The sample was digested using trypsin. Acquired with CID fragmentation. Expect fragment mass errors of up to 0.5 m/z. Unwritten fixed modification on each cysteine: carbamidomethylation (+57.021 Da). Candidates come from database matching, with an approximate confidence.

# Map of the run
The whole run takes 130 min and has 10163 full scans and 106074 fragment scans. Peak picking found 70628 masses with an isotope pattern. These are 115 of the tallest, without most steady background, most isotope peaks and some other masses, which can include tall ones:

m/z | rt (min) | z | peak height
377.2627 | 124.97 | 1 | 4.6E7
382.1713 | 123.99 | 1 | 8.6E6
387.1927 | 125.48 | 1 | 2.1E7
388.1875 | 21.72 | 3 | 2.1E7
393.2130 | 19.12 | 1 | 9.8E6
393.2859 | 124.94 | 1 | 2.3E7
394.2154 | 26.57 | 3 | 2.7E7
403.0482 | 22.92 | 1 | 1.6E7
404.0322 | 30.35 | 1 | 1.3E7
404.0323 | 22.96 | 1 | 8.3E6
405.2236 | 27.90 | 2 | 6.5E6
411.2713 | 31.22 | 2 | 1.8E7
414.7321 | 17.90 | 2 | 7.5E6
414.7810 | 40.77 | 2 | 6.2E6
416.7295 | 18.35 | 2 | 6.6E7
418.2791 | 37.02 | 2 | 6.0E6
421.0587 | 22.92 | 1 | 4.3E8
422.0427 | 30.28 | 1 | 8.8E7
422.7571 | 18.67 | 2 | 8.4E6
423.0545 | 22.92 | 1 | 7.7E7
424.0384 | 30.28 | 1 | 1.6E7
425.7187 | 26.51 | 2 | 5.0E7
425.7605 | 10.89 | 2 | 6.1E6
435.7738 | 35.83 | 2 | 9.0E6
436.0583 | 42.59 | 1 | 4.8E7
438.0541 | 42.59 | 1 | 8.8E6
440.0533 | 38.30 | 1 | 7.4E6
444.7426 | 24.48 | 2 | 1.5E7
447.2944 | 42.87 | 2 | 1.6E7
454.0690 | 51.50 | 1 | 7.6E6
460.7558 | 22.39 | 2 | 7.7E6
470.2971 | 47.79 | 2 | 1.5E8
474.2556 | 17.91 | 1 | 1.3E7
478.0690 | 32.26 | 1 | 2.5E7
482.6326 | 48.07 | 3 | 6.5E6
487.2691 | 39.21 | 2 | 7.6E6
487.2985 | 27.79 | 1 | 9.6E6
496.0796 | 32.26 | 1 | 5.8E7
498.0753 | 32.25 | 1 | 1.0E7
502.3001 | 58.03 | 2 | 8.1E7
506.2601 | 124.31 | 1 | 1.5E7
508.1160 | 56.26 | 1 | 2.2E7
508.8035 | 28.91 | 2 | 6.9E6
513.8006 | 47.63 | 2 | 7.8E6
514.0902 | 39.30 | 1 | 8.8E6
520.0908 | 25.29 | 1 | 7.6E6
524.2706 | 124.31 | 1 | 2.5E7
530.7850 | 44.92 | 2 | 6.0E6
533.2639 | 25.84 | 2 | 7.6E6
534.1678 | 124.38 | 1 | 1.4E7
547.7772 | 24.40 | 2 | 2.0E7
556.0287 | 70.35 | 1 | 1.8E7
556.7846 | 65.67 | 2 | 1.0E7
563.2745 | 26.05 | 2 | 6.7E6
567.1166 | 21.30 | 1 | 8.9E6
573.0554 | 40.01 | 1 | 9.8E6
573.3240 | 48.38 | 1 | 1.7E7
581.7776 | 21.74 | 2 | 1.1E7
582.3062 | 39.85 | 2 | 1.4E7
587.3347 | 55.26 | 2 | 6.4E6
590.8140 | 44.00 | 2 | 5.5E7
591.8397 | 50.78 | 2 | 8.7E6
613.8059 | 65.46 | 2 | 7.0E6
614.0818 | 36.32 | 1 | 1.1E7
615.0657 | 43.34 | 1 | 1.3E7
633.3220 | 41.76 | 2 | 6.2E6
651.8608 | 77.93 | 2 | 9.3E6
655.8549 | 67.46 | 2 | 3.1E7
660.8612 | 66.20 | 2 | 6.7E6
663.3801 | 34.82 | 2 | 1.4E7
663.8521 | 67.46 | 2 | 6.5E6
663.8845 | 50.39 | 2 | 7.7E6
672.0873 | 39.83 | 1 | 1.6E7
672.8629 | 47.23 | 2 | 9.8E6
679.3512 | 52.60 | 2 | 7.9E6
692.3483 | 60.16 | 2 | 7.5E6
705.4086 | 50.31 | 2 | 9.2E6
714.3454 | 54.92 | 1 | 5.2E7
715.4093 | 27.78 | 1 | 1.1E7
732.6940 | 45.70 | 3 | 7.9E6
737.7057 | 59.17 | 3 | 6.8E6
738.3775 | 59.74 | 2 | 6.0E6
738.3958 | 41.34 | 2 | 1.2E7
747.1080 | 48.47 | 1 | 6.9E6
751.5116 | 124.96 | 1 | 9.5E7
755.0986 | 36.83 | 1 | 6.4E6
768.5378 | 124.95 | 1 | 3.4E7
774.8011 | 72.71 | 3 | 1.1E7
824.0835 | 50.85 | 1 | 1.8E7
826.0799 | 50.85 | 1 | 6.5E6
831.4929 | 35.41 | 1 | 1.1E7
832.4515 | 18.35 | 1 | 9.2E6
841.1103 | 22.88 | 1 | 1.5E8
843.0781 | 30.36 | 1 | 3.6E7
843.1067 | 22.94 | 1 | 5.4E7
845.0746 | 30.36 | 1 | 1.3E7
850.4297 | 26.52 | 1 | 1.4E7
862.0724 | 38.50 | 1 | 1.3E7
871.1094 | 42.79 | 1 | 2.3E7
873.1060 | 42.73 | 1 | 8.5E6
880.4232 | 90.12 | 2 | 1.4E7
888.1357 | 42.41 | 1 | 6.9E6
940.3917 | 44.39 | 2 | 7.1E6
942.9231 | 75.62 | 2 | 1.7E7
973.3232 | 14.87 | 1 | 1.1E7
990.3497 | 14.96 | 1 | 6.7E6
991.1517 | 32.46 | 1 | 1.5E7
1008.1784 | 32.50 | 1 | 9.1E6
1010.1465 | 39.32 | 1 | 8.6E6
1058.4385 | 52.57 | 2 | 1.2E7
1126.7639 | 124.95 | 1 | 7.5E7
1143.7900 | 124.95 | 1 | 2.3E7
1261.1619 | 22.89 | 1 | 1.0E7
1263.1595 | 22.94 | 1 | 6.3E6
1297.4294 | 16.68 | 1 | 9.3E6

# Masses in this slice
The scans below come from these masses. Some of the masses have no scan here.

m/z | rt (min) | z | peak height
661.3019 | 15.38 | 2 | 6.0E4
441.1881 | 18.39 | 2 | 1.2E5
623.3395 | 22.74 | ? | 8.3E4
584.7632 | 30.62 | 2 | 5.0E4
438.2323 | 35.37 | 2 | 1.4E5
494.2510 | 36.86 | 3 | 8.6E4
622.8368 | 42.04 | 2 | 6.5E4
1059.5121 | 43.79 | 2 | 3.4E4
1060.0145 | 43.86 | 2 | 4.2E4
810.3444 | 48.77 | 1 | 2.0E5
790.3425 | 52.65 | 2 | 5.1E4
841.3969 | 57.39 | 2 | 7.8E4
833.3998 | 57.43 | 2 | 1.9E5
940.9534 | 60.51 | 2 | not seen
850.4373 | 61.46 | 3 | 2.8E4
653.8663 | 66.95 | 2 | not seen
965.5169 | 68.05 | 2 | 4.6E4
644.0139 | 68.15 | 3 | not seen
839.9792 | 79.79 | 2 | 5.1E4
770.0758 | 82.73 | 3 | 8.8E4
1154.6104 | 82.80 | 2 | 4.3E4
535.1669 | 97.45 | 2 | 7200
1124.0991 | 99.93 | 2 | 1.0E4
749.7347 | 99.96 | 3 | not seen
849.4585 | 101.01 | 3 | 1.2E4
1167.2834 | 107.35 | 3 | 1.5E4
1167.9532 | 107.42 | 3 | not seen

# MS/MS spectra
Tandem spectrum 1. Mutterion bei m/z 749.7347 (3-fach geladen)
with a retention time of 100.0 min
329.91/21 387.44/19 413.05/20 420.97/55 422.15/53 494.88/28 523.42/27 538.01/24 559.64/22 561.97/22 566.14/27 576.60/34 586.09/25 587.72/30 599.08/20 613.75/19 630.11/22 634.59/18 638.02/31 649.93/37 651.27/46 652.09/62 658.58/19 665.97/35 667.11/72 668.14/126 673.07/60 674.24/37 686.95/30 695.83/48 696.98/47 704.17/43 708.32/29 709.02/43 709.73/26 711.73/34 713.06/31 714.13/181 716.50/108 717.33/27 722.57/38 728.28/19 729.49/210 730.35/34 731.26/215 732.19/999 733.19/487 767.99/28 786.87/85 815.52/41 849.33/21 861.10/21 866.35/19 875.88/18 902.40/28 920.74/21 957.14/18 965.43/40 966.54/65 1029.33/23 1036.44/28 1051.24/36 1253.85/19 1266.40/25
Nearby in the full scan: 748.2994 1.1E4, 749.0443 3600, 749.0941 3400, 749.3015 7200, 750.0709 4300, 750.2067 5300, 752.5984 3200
Possible peptides:
  GMQPLFDLPLDGFVNSLAIAK as its M+1 isotope, 75%
Peak annotations:
* 815.52 = y8
* 673.07 = y13^2
* 729.49 = y14^2
* 786.87 = y15^2
* 902.40 = b8
* 716.50 = y7 or b13^2

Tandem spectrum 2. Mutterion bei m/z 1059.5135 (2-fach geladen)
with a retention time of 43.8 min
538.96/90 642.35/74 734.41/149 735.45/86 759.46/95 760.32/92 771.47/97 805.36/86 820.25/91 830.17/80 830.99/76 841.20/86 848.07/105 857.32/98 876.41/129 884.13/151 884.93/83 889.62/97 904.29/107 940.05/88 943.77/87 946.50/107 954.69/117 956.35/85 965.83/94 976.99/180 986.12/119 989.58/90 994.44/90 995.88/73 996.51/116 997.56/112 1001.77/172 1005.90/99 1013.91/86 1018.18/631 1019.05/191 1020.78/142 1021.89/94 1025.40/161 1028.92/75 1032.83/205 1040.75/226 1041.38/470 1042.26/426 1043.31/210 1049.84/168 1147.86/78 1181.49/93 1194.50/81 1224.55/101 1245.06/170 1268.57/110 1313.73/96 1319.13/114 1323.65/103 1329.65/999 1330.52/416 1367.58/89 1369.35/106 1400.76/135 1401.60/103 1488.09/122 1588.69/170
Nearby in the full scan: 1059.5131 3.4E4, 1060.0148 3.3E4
Possible peptides:
  LLESSTSAPGADLAASNEQEK, 99%
Peak annotations:
* 734.41 = y6
* 805.36 = y7
* 876.41 = y8
* 989.58 = y9
* 1329.65 = y13
* 1400.76 = y14
* 1588.69 = y16
* 946.50 = y19^2
* 1313.73 = b14
* 771.47 = b8-18
* 996.51 = b11-18
* 735.45 = y6+i
* 1330.52 = y13+i
* 1401.60 = y14+i

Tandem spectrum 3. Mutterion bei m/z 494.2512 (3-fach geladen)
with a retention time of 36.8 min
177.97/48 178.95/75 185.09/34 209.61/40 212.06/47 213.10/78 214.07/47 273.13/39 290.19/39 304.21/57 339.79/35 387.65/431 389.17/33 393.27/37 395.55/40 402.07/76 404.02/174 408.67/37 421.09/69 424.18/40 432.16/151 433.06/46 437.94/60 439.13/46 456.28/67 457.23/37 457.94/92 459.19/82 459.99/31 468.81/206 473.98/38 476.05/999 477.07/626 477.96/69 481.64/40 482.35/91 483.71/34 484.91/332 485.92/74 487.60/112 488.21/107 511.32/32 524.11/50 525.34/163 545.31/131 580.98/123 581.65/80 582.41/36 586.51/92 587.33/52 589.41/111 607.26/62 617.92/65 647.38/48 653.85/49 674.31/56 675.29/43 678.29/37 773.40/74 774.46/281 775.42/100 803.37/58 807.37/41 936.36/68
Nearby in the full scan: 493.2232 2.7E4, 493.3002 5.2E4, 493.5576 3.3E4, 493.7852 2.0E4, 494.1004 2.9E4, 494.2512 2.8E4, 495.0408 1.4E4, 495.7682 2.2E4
Possible peptides:
  NHEILAEEIQER, 95%
Peak annotations:
* 432.16 = y3
* 545.31 = y4
* 674.31 = y5
* 803.37 = y6
* 437.94 = y7^2
* 607.26 = b5
* 678.29 = b6
* 339.79 = b6^2
* 807.37 = b7
* 404.02 = b7^2
* 936.36 = b8
* 468.81 = b8^2
* 525.34 = b9^2
* 653.85 = b11^2
* 589.41 = b10^2 or b5-18
* 488.21 = p-18^3
* 433.06 = y3+i

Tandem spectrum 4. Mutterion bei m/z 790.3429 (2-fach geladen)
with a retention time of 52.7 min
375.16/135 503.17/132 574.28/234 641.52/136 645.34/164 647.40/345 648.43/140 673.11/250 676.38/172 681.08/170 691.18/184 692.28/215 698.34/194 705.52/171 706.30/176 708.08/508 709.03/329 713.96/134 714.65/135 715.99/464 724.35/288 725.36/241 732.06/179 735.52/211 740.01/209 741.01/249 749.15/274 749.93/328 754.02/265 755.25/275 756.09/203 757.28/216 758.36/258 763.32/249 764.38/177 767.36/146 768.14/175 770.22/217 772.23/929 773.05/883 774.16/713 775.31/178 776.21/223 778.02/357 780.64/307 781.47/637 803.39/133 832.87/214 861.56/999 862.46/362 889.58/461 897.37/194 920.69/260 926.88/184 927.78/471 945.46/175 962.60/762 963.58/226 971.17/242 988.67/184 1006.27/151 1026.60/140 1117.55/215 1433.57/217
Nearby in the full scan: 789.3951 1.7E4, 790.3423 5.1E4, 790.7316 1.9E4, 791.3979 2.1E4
Possible peptides:
  SMDEDLDEAAQEVK, 99%
Peak annotations:
* 375.16 = y3
* 503.17 = y4
* 574.28 = y5
* 645.34 = y6
* 889.58 = y8
* 1117.55 = y10
* 691.18 = b6
* 1006.27 = b9
* 1433.57 = b13
* 757.28 = y7-17
* 673.11 = b6-18
* 781.47 = p-18^2

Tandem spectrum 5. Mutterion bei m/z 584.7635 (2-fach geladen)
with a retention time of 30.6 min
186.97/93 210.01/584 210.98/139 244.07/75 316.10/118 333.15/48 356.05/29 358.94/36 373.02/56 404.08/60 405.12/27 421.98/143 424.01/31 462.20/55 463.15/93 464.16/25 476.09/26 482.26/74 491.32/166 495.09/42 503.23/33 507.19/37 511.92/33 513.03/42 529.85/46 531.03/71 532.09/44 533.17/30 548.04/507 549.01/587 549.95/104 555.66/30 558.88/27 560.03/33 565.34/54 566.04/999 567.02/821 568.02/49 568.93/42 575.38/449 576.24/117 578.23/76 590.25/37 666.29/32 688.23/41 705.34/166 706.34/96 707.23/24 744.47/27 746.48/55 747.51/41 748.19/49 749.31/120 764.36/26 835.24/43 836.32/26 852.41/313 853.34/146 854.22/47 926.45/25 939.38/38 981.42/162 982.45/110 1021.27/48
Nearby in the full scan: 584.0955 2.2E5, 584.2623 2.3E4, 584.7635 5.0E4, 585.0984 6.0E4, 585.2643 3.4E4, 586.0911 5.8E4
Possible peptides:
  GEEFDGAESVK as its M+1 isotope, 99%
Peak annotations:
* 333.15 = y3
* 462.20 = y4
* 590.25 = y6
* 705.34 = y7
* 852.41 = y8
* 981.42 = y9
* 491.32 = y9^2
* 186.97 = b2
* 316.10 = b3
* 463.15 = b4
* 578.23 = b5
* 835.24 = b8
* 575.38 = p-18^2
* 464.16 = b4+i
* 836.32 = b8+i
* 853.34 = y8+i
* 982.45 = y9+i

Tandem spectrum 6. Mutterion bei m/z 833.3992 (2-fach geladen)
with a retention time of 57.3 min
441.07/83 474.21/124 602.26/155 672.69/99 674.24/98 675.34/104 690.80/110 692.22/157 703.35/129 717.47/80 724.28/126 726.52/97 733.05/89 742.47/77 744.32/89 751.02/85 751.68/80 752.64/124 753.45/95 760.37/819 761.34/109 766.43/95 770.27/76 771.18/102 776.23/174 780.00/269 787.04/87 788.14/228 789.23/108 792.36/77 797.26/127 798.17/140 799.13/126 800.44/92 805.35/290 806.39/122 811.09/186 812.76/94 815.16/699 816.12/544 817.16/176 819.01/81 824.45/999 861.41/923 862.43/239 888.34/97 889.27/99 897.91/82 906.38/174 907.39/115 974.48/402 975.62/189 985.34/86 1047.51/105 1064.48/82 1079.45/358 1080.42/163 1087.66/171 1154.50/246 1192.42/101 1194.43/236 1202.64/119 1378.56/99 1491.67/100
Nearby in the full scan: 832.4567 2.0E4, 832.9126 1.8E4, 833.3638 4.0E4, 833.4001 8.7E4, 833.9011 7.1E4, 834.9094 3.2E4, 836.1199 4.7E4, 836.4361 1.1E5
Possible peptides:
  MSNMDLLTGTQGEIR, 99%
Peak annotations:
* 474.21 = y4
* 602.26 = y5
* 703.35 = y6
* 760.37 = y7
* 861.41 = y8
* 974.48 = y9
* 1087.66 = y10
* 1202.64 = y11
* 692.22 = b6
* 805.35 = b7
* 906.38 = b8
* 1064.48 = b10
* 1192.42 = b11
* 1378.56 = b13
* 1491.67 = b14
* 742.47 = y7-18
* 674.24 = b6-18
* 888.34 = b8-18
* 889.27 = b8-17
* 1047.51 = b10-17
* 824.45 = p-18^2
* 761.34 = y7+i
* 806.39 = b7+i
* 862.43 = y8+i
* 907.39 = b8+i
* 975.62 = y9+i

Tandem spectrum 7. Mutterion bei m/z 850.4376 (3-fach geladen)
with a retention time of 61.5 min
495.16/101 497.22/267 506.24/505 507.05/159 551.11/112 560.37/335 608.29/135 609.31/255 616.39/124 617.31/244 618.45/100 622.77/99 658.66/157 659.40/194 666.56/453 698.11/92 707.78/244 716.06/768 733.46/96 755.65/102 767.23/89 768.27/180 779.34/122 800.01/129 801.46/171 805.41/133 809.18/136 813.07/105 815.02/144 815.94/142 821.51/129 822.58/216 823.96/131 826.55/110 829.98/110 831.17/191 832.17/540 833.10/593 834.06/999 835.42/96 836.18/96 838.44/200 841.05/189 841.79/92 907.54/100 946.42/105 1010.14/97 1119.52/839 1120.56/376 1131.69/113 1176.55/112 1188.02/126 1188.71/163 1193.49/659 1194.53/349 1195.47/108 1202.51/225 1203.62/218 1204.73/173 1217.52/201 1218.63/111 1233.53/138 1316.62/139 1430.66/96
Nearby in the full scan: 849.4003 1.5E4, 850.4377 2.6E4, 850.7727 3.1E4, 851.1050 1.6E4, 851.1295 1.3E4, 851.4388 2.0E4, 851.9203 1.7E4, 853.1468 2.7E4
Possible peptides:
  IVEQGPHDELVVNPDGAYSQLIR, 90%
Peak annotations:
* 616.39 = y5
* 779.34 = y6
* 907.54 = y8
* 1119.52 = y10
* 1233.53 = y11
* 617.31 = y11^2
* 666.56 = y12^2
* 1217.52 = b11
* 609.31 = b11^2
* 1316.62 = b12
* 1430.66 = b13
* 716.06 = b13^2
* 1131.69 = b21^2
* 1188.02 = b22^2
* 813.07 = b15-18^2 or y22^3
* 1120.56 = y10+i

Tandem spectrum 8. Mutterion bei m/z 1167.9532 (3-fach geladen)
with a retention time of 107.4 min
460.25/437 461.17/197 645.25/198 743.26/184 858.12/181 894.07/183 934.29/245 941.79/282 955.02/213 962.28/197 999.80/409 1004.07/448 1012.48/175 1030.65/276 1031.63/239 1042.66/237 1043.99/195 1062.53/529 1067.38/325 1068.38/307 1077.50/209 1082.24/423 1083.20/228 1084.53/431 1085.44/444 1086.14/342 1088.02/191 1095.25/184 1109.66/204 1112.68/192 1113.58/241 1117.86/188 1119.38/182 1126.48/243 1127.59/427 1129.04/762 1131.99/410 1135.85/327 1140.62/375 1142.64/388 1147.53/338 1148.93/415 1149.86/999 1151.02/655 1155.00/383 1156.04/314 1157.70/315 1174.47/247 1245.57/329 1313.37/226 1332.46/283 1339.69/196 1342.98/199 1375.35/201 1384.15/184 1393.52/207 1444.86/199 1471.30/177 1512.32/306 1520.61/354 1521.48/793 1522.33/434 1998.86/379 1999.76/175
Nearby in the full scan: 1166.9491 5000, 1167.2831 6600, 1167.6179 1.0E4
Possible peptides:
  SEDAVTMAQQLALQEGLLVGISSGANTVAAIELAK as its M+3 isotope, 60%
Peak annotations:
* 460.25 = y4
* 1157.70 = y12
* 1444.86 = y15
* 1127.59 = y23^2
* 1174.47 = b11
* 1245.57 = b12
* 999.80 = b19^2
* 1084.53 = b21^2
* 1342.98 = b27^2
* 1520.61 = b31^2
* 1012.48 = y10-17

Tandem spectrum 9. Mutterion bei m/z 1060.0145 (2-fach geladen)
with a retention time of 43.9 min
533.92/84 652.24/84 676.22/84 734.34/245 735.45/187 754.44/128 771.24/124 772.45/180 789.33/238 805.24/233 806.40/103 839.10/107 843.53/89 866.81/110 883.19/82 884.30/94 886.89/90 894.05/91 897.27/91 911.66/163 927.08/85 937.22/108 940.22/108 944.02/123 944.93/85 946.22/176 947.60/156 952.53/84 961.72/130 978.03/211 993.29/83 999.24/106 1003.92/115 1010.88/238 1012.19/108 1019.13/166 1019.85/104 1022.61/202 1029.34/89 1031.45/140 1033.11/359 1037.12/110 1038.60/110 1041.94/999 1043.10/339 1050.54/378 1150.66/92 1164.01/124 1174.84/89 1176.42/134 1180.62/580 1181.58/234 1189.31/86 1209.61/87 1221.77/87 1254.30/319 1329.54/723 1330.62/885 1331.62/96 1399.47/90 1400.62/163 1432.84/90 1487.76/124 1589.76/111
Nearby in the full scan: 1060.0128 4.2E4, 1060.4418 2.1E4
Possible peptides:
  LLESSTSAPGADLAASNEQEK as its M+1 isotope, 90%
Peak annotations:
* 734.34 = y6
* 805.24 = y7
* 1329.54 = y13
* 1400.62 = y14
* 1487.76 = y15
* 789.33 = b8
* 771.24 = b8-18
* 1050.54 = p-18^2
* 806.40 = y7+i

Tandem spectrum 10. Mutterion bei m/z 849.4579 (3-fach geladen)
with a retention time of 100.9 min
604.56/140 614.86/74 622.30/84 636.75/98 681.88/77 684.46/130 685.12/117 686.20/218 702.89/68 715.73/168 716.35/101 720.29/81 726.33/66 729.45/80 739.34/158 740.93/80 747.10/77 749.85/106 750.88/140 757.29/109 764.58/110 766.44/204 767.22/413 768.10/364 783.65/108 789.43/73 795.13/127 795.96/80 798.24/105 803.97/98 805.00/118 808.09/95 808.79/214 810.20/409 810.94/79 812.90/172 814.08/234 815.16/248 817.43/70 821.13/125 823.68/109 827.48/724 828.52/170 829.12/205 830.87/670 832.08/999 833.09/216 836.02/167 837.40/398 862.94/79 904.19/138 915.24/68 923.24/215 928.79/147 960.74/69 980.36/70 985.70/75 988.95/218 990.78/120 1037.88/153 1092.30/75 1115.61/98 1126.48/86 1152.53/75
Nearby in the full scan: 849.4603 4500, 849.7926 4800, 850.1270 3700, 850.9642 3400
Possible peptides:
  TALVDAASVSSLMTTTEAIIVEVPK, 90%
Peak annotations:
* 684.46 = y6
* 729.45 = b8
* 1115.61 = b12
* 614.86 = b13-18^2
* 830.87 = b17-18^2
* 988.95 = y19^2 or b20^2

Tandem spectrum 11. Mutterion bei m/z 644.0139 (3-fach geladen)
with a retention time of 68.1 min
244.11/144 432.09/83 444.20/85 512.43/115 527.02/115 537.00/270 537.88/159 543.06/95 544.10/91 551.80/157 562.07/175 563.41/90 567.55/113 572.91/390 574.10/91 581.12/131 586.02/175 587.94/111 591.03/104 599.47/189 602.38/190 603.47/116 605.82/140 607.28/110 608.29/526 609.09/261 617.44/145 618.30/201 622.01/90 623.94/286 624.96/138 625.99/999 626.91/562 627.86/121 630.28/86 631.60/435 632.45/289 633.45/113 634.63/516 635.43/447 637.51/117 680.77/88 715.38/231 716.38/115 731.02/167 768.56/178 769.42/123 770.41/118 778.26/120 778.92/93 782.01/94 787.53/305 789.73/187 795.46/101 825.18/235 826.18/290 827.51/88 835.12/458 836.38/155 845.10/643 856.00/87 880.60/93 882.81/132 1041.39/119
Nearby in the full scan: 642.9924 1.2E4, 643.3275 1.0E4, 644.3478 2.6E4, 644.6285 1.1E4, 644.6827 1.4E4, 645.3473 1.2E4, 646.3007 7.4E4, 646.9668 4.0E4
Possible peptides:
  AAVVQTAEFGQLAAESLPK, 99%
Peak annotations:
* 244.11 = y2
* 444.20 = y4
* 715.38 = y7
* 581.12 = y11^2
* 680.77 = y13^2
* 795.46 = y15^2
* 845.10 = y16^2
* 551.80 = b11^2
* 608.29 = b12^2
* 787.53 = b16^2
* 835.12 = b17-18^2
* 716.38 = y7+i

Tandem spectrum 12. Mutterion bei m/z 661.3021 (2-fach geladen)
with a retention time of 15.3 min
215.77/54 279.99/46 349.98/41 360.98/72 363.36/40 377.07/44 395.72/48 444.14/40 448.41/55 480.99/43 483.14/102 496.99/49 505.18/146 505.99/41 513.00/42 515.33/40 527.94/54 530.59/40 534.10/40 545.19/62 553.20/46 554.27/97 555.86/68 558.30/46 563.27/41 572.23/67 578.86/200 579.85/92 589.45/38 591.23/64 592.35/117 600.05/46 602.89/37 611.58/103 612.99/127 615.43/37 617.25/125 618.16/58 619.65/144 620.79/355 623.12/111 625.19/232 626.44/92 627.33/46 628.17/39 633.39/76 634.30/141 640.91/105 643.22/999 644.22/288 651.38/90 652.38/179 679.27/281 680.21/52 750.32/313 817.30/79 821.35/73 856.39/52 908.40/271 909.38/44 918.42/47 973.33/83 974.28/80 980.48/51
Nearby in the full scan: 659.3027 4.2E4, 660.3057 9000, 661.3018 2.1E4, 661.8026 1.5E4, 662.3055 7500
Possible peptides:
  EAAAASAASSGSGER, 99%
Peak annotations:
* 505.18 = y5
* 592.35 = y6
* 679.27 = y7
* 750.32 = y8
* 821.35 = y9
* 908.40 = y10
* 572.23 = b7
* 643.22 = b8
* 817.30 = b10
* 483.14 = b6-18
* 554.27 = b7-18
* 625.19 = b8-18
* 856.39 = b11-18
* 652.38 = p-18^2
* 505.99 = y5+i
* 644.22 = b8+i
* 680.21 = y7+i
* 909.38 = y10+i

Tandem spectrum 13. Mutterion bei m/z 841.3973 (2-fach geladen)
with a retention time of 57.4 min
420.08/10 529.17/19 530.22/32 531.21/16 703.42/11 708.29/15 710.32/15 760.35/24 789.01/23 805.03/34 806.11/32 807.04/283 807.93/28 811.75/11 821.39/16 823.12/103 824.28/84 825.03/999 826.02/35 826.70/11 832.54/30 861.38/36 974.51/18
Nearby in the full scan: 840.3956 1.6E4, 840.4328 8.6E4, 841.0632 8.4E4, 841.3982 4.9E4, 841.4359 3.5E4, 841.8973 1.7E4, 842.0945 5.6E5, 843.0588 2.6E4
Relative to scan 6, the neutral mass is about 16.00 Da heavier. The peaks in common include that scan's y6, y7 and y8. Moved by the same mass: scan 6's b6 to 708.29, b7 to 821.39.
Possible peptides:
  M(ox)SNMDLLTGTQGEIR, 55%
  MSNM(ox)DLLTGTQGEIR, 30%
These differ only in where the modification sits.
Peak annotations, assuming the first:
* 703.42 = y6
* 760.35 = y7
* 861.38 = y8
* 708.29 = b6
* 821.39 = b7
* 832.54 = p-18^2

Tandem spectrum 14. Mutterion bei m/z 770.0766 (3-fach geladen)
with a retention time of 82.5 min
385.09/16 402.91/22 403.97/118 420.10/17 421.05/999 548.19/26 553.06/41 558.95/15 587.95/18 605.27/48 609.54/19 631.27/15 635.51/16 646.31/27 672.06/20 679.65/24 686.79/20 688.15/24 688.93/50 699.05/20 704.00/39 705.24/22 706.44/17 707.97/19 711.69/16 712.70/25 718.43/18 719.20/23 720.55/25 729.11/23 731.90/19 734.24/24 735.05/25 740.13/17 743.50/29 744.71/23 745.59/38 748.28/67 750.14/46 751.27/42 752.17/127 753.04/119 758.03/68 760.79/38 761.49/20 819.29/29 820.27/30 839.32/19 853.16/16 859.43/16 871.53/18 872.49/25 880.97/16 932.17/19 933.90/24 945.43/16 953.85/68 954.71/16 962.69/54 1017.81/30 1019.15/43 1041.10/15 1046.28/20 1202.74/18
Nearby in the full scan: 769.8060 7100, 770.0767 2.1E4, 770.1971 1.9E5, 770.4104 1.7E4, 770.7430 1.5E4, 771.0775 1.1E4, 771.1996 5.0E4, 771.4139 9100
Possible peptides:
  SALIGGSSLAFTSAILDVGGNTTR, 90%
Peak annotations:
* 548.19 = y5
* 605.27 = y6
* 819.29 = y8
* 933.90 = y19^2
* 962.69 = y20^2
* 1019.15 = y21^2
* 688.93 = b15^2

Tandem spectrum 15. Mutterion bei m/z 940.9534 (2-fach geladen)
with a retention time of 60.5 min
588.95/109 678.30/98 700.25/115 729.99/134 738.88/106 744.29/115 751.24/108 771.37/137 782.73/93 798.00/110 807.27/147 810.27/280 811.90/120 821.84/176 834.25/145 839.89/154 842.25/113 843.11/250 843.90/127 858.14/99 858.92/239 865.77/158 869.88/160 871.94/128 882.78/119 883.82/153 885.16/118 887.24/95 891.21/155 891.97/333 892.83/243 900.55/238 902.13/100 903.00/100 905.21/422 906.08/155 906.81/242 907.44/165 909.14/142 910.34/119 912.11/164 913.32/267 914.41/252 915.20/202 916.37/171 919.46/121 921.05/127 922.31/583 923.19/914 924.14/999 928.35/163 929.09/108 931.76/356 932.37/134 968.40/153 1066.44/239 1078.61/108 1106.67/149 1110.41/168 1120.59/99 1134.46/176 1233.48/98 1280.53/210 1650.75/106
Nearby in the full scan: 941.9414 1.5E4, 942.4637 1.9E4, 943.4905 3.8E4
Possible peptides:
  AAEAGGDKAPVVDVSQFGY, 75%
Peak annotations:
* 1110.41 = y10
* 869.88 = y17^2
* 905.21 = y18^2
* 771.37 = b9
* 1066.44 = b12
* 1280.53 = b14
* 700.25 = y6 or b8
* 931.76 = p-18^2

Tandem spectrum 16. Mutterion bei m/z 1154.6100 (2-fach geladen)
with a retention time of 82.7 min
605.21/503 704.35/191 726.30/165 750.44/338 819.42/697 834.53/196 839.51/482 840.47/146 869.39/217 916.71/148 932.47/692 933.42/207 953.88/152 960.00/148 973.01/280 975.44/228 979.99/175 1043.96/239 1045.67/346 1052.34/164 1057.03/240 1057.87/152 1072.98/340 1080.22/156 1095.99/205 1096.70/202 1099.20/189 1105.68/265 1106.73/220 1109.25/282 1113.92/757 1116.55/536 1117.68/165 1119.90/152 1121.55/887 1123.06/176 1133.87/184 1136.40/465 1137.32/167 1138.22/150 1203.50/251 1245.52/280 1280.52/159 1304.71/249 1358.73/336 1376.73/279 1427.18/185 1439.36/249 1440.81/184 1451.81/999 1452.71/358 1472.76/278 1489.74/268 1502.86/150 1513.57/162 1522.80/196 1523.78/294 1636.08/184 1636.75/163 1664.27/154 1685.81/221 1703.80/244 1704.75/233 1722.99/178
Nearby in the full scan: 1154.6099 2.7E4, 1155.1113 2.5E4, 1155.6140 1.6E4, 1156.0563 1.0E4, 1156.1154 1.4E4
Possible peptides:
  SALIGGSSLAFTSAILDVGGNTTR, 99%
Peak annotations:
* 605.21 = y6
* 704.35 = y7
* 819.42 = y8
* 932.47 = y9
* 1045.67 = y10
* 1116.55 = y11
* 1203.50 = y12
* 1304.71 = y13
* 1451.81 = y14
* 726.30 = y14^2
* 1522.80 = y15
* 1636.08 = y16
* 1722.99 = y17
* 1105.68 = b12
* 1376.73 = b15
* 1489.74 = b16
* 1703.80 = b18
* 839.51 = b10-18
* 1245.52 = b14-18
* 1358.73 = b15-18
* 1685.81 = b18-18
* 840.47 = b10-18+i
* 933.42 = y9+i
* 1106.73 = b12+i
* 1117.68 = y11+i
* 1452.71 = y14+i
* 1704.75 = b18+i

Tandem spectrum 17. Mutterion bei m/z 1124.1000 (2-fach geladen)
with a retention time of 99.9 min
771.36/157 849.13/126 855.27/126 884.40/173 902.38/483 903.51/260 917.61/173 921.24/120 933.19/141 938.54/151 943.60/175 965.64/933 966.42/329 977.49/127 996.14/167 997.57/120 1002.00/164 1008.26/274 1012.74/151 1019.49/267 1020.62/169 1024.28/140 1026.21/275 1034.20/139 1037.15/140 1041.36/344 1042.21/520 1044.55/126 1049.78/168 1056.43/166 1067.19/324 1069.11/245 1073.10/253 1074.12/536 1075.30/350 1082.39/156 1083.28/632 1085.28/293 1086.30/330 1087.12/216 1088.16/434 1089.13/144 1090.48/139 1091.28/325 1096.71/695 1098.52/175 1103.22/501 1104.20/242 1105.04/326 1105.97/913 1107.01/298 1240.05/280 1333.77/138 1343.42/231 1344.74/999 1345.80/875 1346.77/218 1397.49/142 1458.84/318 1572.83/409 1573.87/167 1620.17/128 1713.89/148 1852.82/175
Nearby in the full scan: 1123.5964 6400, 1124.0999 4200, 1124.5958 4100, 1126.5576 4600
Possible peptides:
  GMQPLFDLPLDGFVNSLAIAK as its M+1 isotope, 40%
Peak annotations:
* 1019.49 = y10
* 1344.74 = y13
* 1572.83 = y15
* 965.64 = y18^2
* 902.38 = b8
* 771.36 = b7-18
* 884.40 = b8-18
* 1713.89 = b16-18
* 903.51 = b8+i
* 1020.62 = y10+i
* 1345.80 = y13+i
* 1573.87 = y15+i

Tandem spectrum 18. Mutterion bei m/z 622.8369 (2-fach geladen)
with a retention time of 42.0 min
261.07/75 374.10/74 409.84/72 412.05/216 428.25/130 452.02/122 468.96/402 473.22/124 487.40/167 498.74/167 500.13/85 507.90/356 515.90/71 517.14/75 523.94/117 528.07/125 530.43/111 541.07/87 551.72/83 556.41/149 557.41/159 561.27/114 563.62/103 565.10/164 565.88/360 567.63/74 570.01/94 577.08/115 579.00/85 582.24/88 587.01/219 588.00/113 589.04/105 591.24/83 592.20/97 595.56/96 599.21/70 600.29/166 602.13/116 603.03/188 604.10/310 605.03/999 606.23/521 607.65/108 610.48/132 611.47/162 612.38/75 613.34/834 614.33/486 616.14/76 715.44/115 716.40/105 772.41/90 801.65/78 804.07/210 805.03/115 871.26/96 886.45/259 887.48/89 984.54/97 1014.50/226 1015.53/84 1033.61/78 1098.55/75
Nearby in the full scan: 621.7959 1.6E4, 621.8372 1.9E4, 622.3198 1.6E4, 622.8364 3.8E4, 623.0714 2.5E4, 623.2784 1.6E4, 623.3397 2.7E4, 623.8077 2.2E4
Possible peptides:
  MVQNGDILLNK, 99%
Peak annotations:
* 261.07 = y2
* 374.10 = y3
* 487.40 = y4
* 600.29 = y5
* 715.44 = y6
* 772.41 = y7
* 886.45 = y8
* 1014.50 = y9
* 507.90 = y9^2
* 557.41 = y10^2
* 473.22 = b4
* 871.26 = b8
* 984.54 = b9
* 1098.55 = b10
* 613.34 = p-18^2
* 887.48 = y8+i
* 1015.53 = y9+i

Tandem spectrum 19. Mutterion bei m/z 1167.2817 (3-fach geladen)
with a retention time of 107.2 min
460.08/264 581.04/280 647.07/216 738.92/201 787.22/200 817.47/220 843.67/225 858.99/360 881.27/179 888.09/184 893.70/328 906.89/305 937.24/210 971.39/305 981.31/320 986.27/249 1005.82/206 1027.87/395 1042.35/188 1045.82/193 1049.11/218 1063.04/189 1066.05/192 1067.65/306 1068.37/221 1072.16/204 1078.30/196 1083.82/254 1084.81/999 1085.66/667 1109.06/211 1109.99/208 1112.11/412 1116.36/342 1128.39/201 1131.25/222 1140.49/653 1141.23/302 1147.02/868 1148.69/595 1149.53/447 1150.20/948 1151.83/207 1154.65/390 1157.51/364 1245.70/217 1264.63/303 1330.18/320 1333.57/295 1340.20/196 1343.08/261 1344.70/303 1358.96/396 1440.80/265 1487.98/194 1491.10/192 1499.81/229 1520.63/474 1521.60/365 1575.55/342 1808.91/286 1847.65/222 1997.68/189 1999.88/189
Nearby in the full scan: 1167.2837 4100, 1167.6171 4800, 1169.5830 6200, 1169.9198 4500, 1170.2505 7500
Possible peptides:
  SEDAVTMAQQLALQEGLLVGISSGANTVAAIELAK as its M+1 isotope, 55%
Peak annotations:
* 460.08 = y4
* 1157.51 = y12
* 1499.81 = y30^2
* 1245.70 = b12
* 893.70 = b17^2
* 1027.87 = b20^2
* 1084.81 = b21^2
* 1128.39 = b22^2
* 1343.08 = b27^2
* 1520.63 = b31^2
* 787.22 = b8-18

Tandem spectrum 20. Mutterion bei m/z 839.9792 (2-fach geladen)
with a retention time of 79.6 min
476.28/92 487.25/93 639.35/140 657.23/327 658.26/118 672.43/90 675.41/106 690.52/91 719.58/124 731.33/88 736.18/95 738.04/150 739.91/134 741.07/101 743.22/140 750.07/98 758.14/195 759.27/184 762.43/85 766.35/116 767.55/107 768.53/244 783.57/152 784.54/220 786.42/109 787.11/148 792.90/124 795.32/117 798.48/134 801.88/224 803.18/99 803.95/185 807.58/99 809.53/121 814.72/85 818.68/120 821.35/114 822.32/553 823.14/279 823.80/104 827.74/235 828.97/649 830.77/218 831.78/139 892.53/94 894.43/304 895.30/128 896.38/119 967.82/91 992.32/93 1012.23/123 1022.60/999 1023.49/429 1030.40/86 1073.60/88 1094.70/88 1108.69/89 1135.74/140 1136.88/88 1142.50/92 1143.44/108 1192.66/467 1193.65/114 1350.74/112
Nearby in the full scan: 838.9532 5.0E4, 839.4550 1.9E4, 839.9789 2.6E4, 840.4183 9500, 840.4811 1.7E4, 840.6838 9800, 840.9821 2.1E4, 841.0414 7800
Possible peptides:
  SLQSAGLPVYVYLLR, 90%
Peak annotations:
* 1022.60 = y8
* 1135.74 = y9
* 1192.66 = y10
* 1350.74 = y12
* 739.91 = y13^2
* 487.25 = b5
* 657.23 = b7
* 639.35 = b7-18
* 658.26 = b7+i
* 1023.49 = y8+i
* 1136.88 = y9+i
* 1193.65 = y10+i

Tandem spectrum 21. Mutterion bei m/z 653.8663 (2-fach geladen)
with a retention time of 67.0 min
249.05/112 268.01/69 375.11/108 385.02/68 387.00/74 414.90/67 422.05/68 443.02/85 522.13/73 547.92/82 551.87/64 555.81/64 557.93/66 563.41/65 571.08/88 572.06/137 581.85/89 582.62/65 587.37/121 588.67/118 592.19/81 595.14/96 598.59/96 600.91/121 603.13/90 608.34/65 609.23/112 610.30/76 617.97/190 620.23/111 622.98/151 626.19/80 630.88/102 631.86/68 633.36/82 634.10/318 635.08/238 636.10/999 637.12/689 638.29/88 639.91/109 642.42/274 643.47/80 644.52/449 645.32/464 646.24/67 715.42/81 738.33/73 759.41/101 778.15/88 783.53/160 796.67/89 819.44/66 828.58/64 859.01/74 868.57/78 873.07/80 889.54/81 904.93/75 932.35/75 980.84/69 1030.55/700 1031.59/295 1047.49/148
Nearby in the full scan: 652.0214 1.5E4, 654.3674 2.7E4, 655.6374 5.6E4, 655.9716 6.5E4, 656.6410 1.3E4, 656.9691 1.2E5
Possible peptides:
  YLSDLQVLDLK, 99%
Peak annotations:
* 375.11 = y3
* 587.37 = y5
* 715.42 = y6
* 828.58 = y7
* 414.90 = y7^2
* 1030.55 = y9
* 592.19 = b5
* 819.44 = b7
* 932.35 = b8
* 1047.49 = b9
* 249.05 = a2
* 645.32 = p-18^2
* 1031.59 = y9+i

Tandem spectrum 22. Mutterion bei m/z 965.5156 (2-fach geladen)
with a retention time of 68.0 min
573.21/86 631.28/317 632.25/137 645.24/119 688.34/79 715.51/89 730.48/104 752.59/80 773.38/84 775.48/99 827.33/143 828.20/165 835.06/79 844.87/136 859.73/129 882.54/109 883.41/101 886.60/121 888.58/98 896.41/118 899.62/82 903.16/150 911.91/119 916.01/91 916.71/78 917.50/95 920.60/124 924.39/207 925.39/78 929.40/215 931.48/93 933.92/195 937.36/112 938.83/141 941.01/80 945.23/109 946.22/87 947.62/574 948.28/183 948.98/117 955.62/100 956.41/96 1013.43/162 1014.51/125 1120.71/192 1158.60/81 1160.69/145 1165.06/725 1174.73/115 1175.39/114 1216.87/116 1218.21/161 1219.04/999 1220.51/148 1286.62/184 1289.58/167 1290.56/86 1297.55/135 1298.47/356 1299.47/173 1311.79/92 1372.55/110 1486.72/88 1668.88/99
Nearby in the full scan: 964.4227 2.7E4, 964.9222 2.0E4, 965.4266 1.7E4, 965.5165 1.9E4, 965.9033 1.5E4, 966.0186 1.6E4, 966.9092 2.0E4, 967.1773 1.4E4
Possible peptides:
  AAVVQTAEFGQLAAESLPK, 99%
Peak annotations:
* 573.21 = y5
* 715.51 = y7
* 828.20 = y8
* 1013.43 = y10
* 1160.69 = y11
* 1289.58 = y12
* 645.24 = y12^2
* 844.87 = y16^2
* 917.50 = b9
* 1286.62 = b13
* 1486.72 = b15
* 752.59 = b8-18
* 1668.88 = b17-18
* 1014.51 = y10+i
* 1290.56 = y12+i

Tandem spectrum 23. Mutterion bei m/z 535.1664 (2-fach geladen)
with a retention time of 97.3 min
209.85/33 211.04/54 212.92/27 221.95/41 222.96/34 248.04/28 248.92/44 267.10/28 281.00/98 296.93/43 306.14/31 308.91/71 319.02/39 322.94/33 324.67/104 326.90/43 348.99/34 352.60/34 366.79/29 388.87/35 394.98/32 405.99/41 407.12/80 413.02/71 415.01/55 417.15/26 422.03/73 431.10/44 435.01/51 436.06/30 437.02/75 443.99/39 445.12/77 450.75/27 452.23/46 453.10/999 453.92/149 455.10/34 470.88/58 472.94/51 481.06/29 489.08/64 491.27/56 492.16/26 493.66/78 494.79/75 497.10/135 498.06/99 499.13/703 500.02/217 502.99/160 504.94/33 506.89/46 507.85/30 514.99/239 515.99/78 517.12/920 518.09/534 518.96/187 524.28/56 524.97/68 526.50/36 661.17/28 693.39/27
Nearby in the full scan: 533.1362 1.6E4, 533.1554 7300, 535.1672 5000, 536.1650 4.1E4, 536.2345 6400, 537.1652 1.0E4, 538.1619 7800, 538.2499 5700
Possible peptides: no confident match

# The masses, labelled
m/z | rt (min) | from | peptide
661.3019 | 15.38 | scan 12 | EAAAASAASSGSGER
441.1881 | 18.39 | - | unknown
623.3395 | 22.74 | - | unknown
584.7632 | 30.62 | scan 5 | GEEFDGAESVK as its M+1 isotope
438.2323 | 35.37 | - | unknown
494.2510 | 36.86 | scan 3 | NHEILAEEIQER
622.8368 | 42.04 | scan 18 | MVQNGDILLNK
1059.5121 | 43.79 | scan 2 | LLESSTSAPGADLAASNEQEK
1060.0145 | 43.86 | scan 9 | LLESSTSAPGADLAASNEQEK as its M+1 isotope
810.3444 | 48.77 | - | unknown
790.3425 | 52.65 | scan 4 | SMDEDLDEAAQEVK
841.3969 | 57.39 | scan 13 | M(ox)SNMDLLTGTQGEIR (site uncertain)
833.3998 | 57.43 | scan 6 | MSNMDLLTGTQGEIR
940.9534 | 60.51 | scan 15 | AAEAGGDKAPVVDVSQFGY (uncertain)
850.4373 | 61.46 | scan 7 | IVEQGPHDELVVNPDGAYSQLIR
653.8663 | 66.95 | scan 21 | YLSDLQVLDLK
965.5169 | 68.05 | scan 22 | AAVVQTAEFGQLAAESLPK
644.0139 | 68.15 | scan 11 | AAVVQTAEFGQLAAESLPK
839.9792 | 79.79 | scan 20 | SLQSAGLPVYVYLLR
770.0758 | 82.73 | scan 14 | SALIGGSSLAFTSAILDVGGNTTR
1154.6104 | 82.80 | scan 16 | SALIGGSSLAFTSAILDVGGNTTR
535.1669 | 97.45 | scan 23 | unknown
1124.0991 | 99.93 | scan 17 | GMQPLFDLPLDGFVNSLAIAK as its M+1 isotope (only a guess)
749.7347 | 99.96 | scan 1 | GMQPLFDLPLDGFVNSLAIAK as its M+1 isotope (uncertain)
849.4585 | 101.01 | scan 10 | TALVDAASVSSLMTTTEAIIVEVPK
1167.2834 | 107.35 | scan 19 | SEDAVTMAQQLALQEGLLVGISSGANTVAAIELAK as its M+1 isotope (uncertain)
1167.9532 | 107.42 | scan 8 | SEDAVTMAQQLALQEGLLVGISSGANTVAAIELAK as its M+3 isotope (uncertain)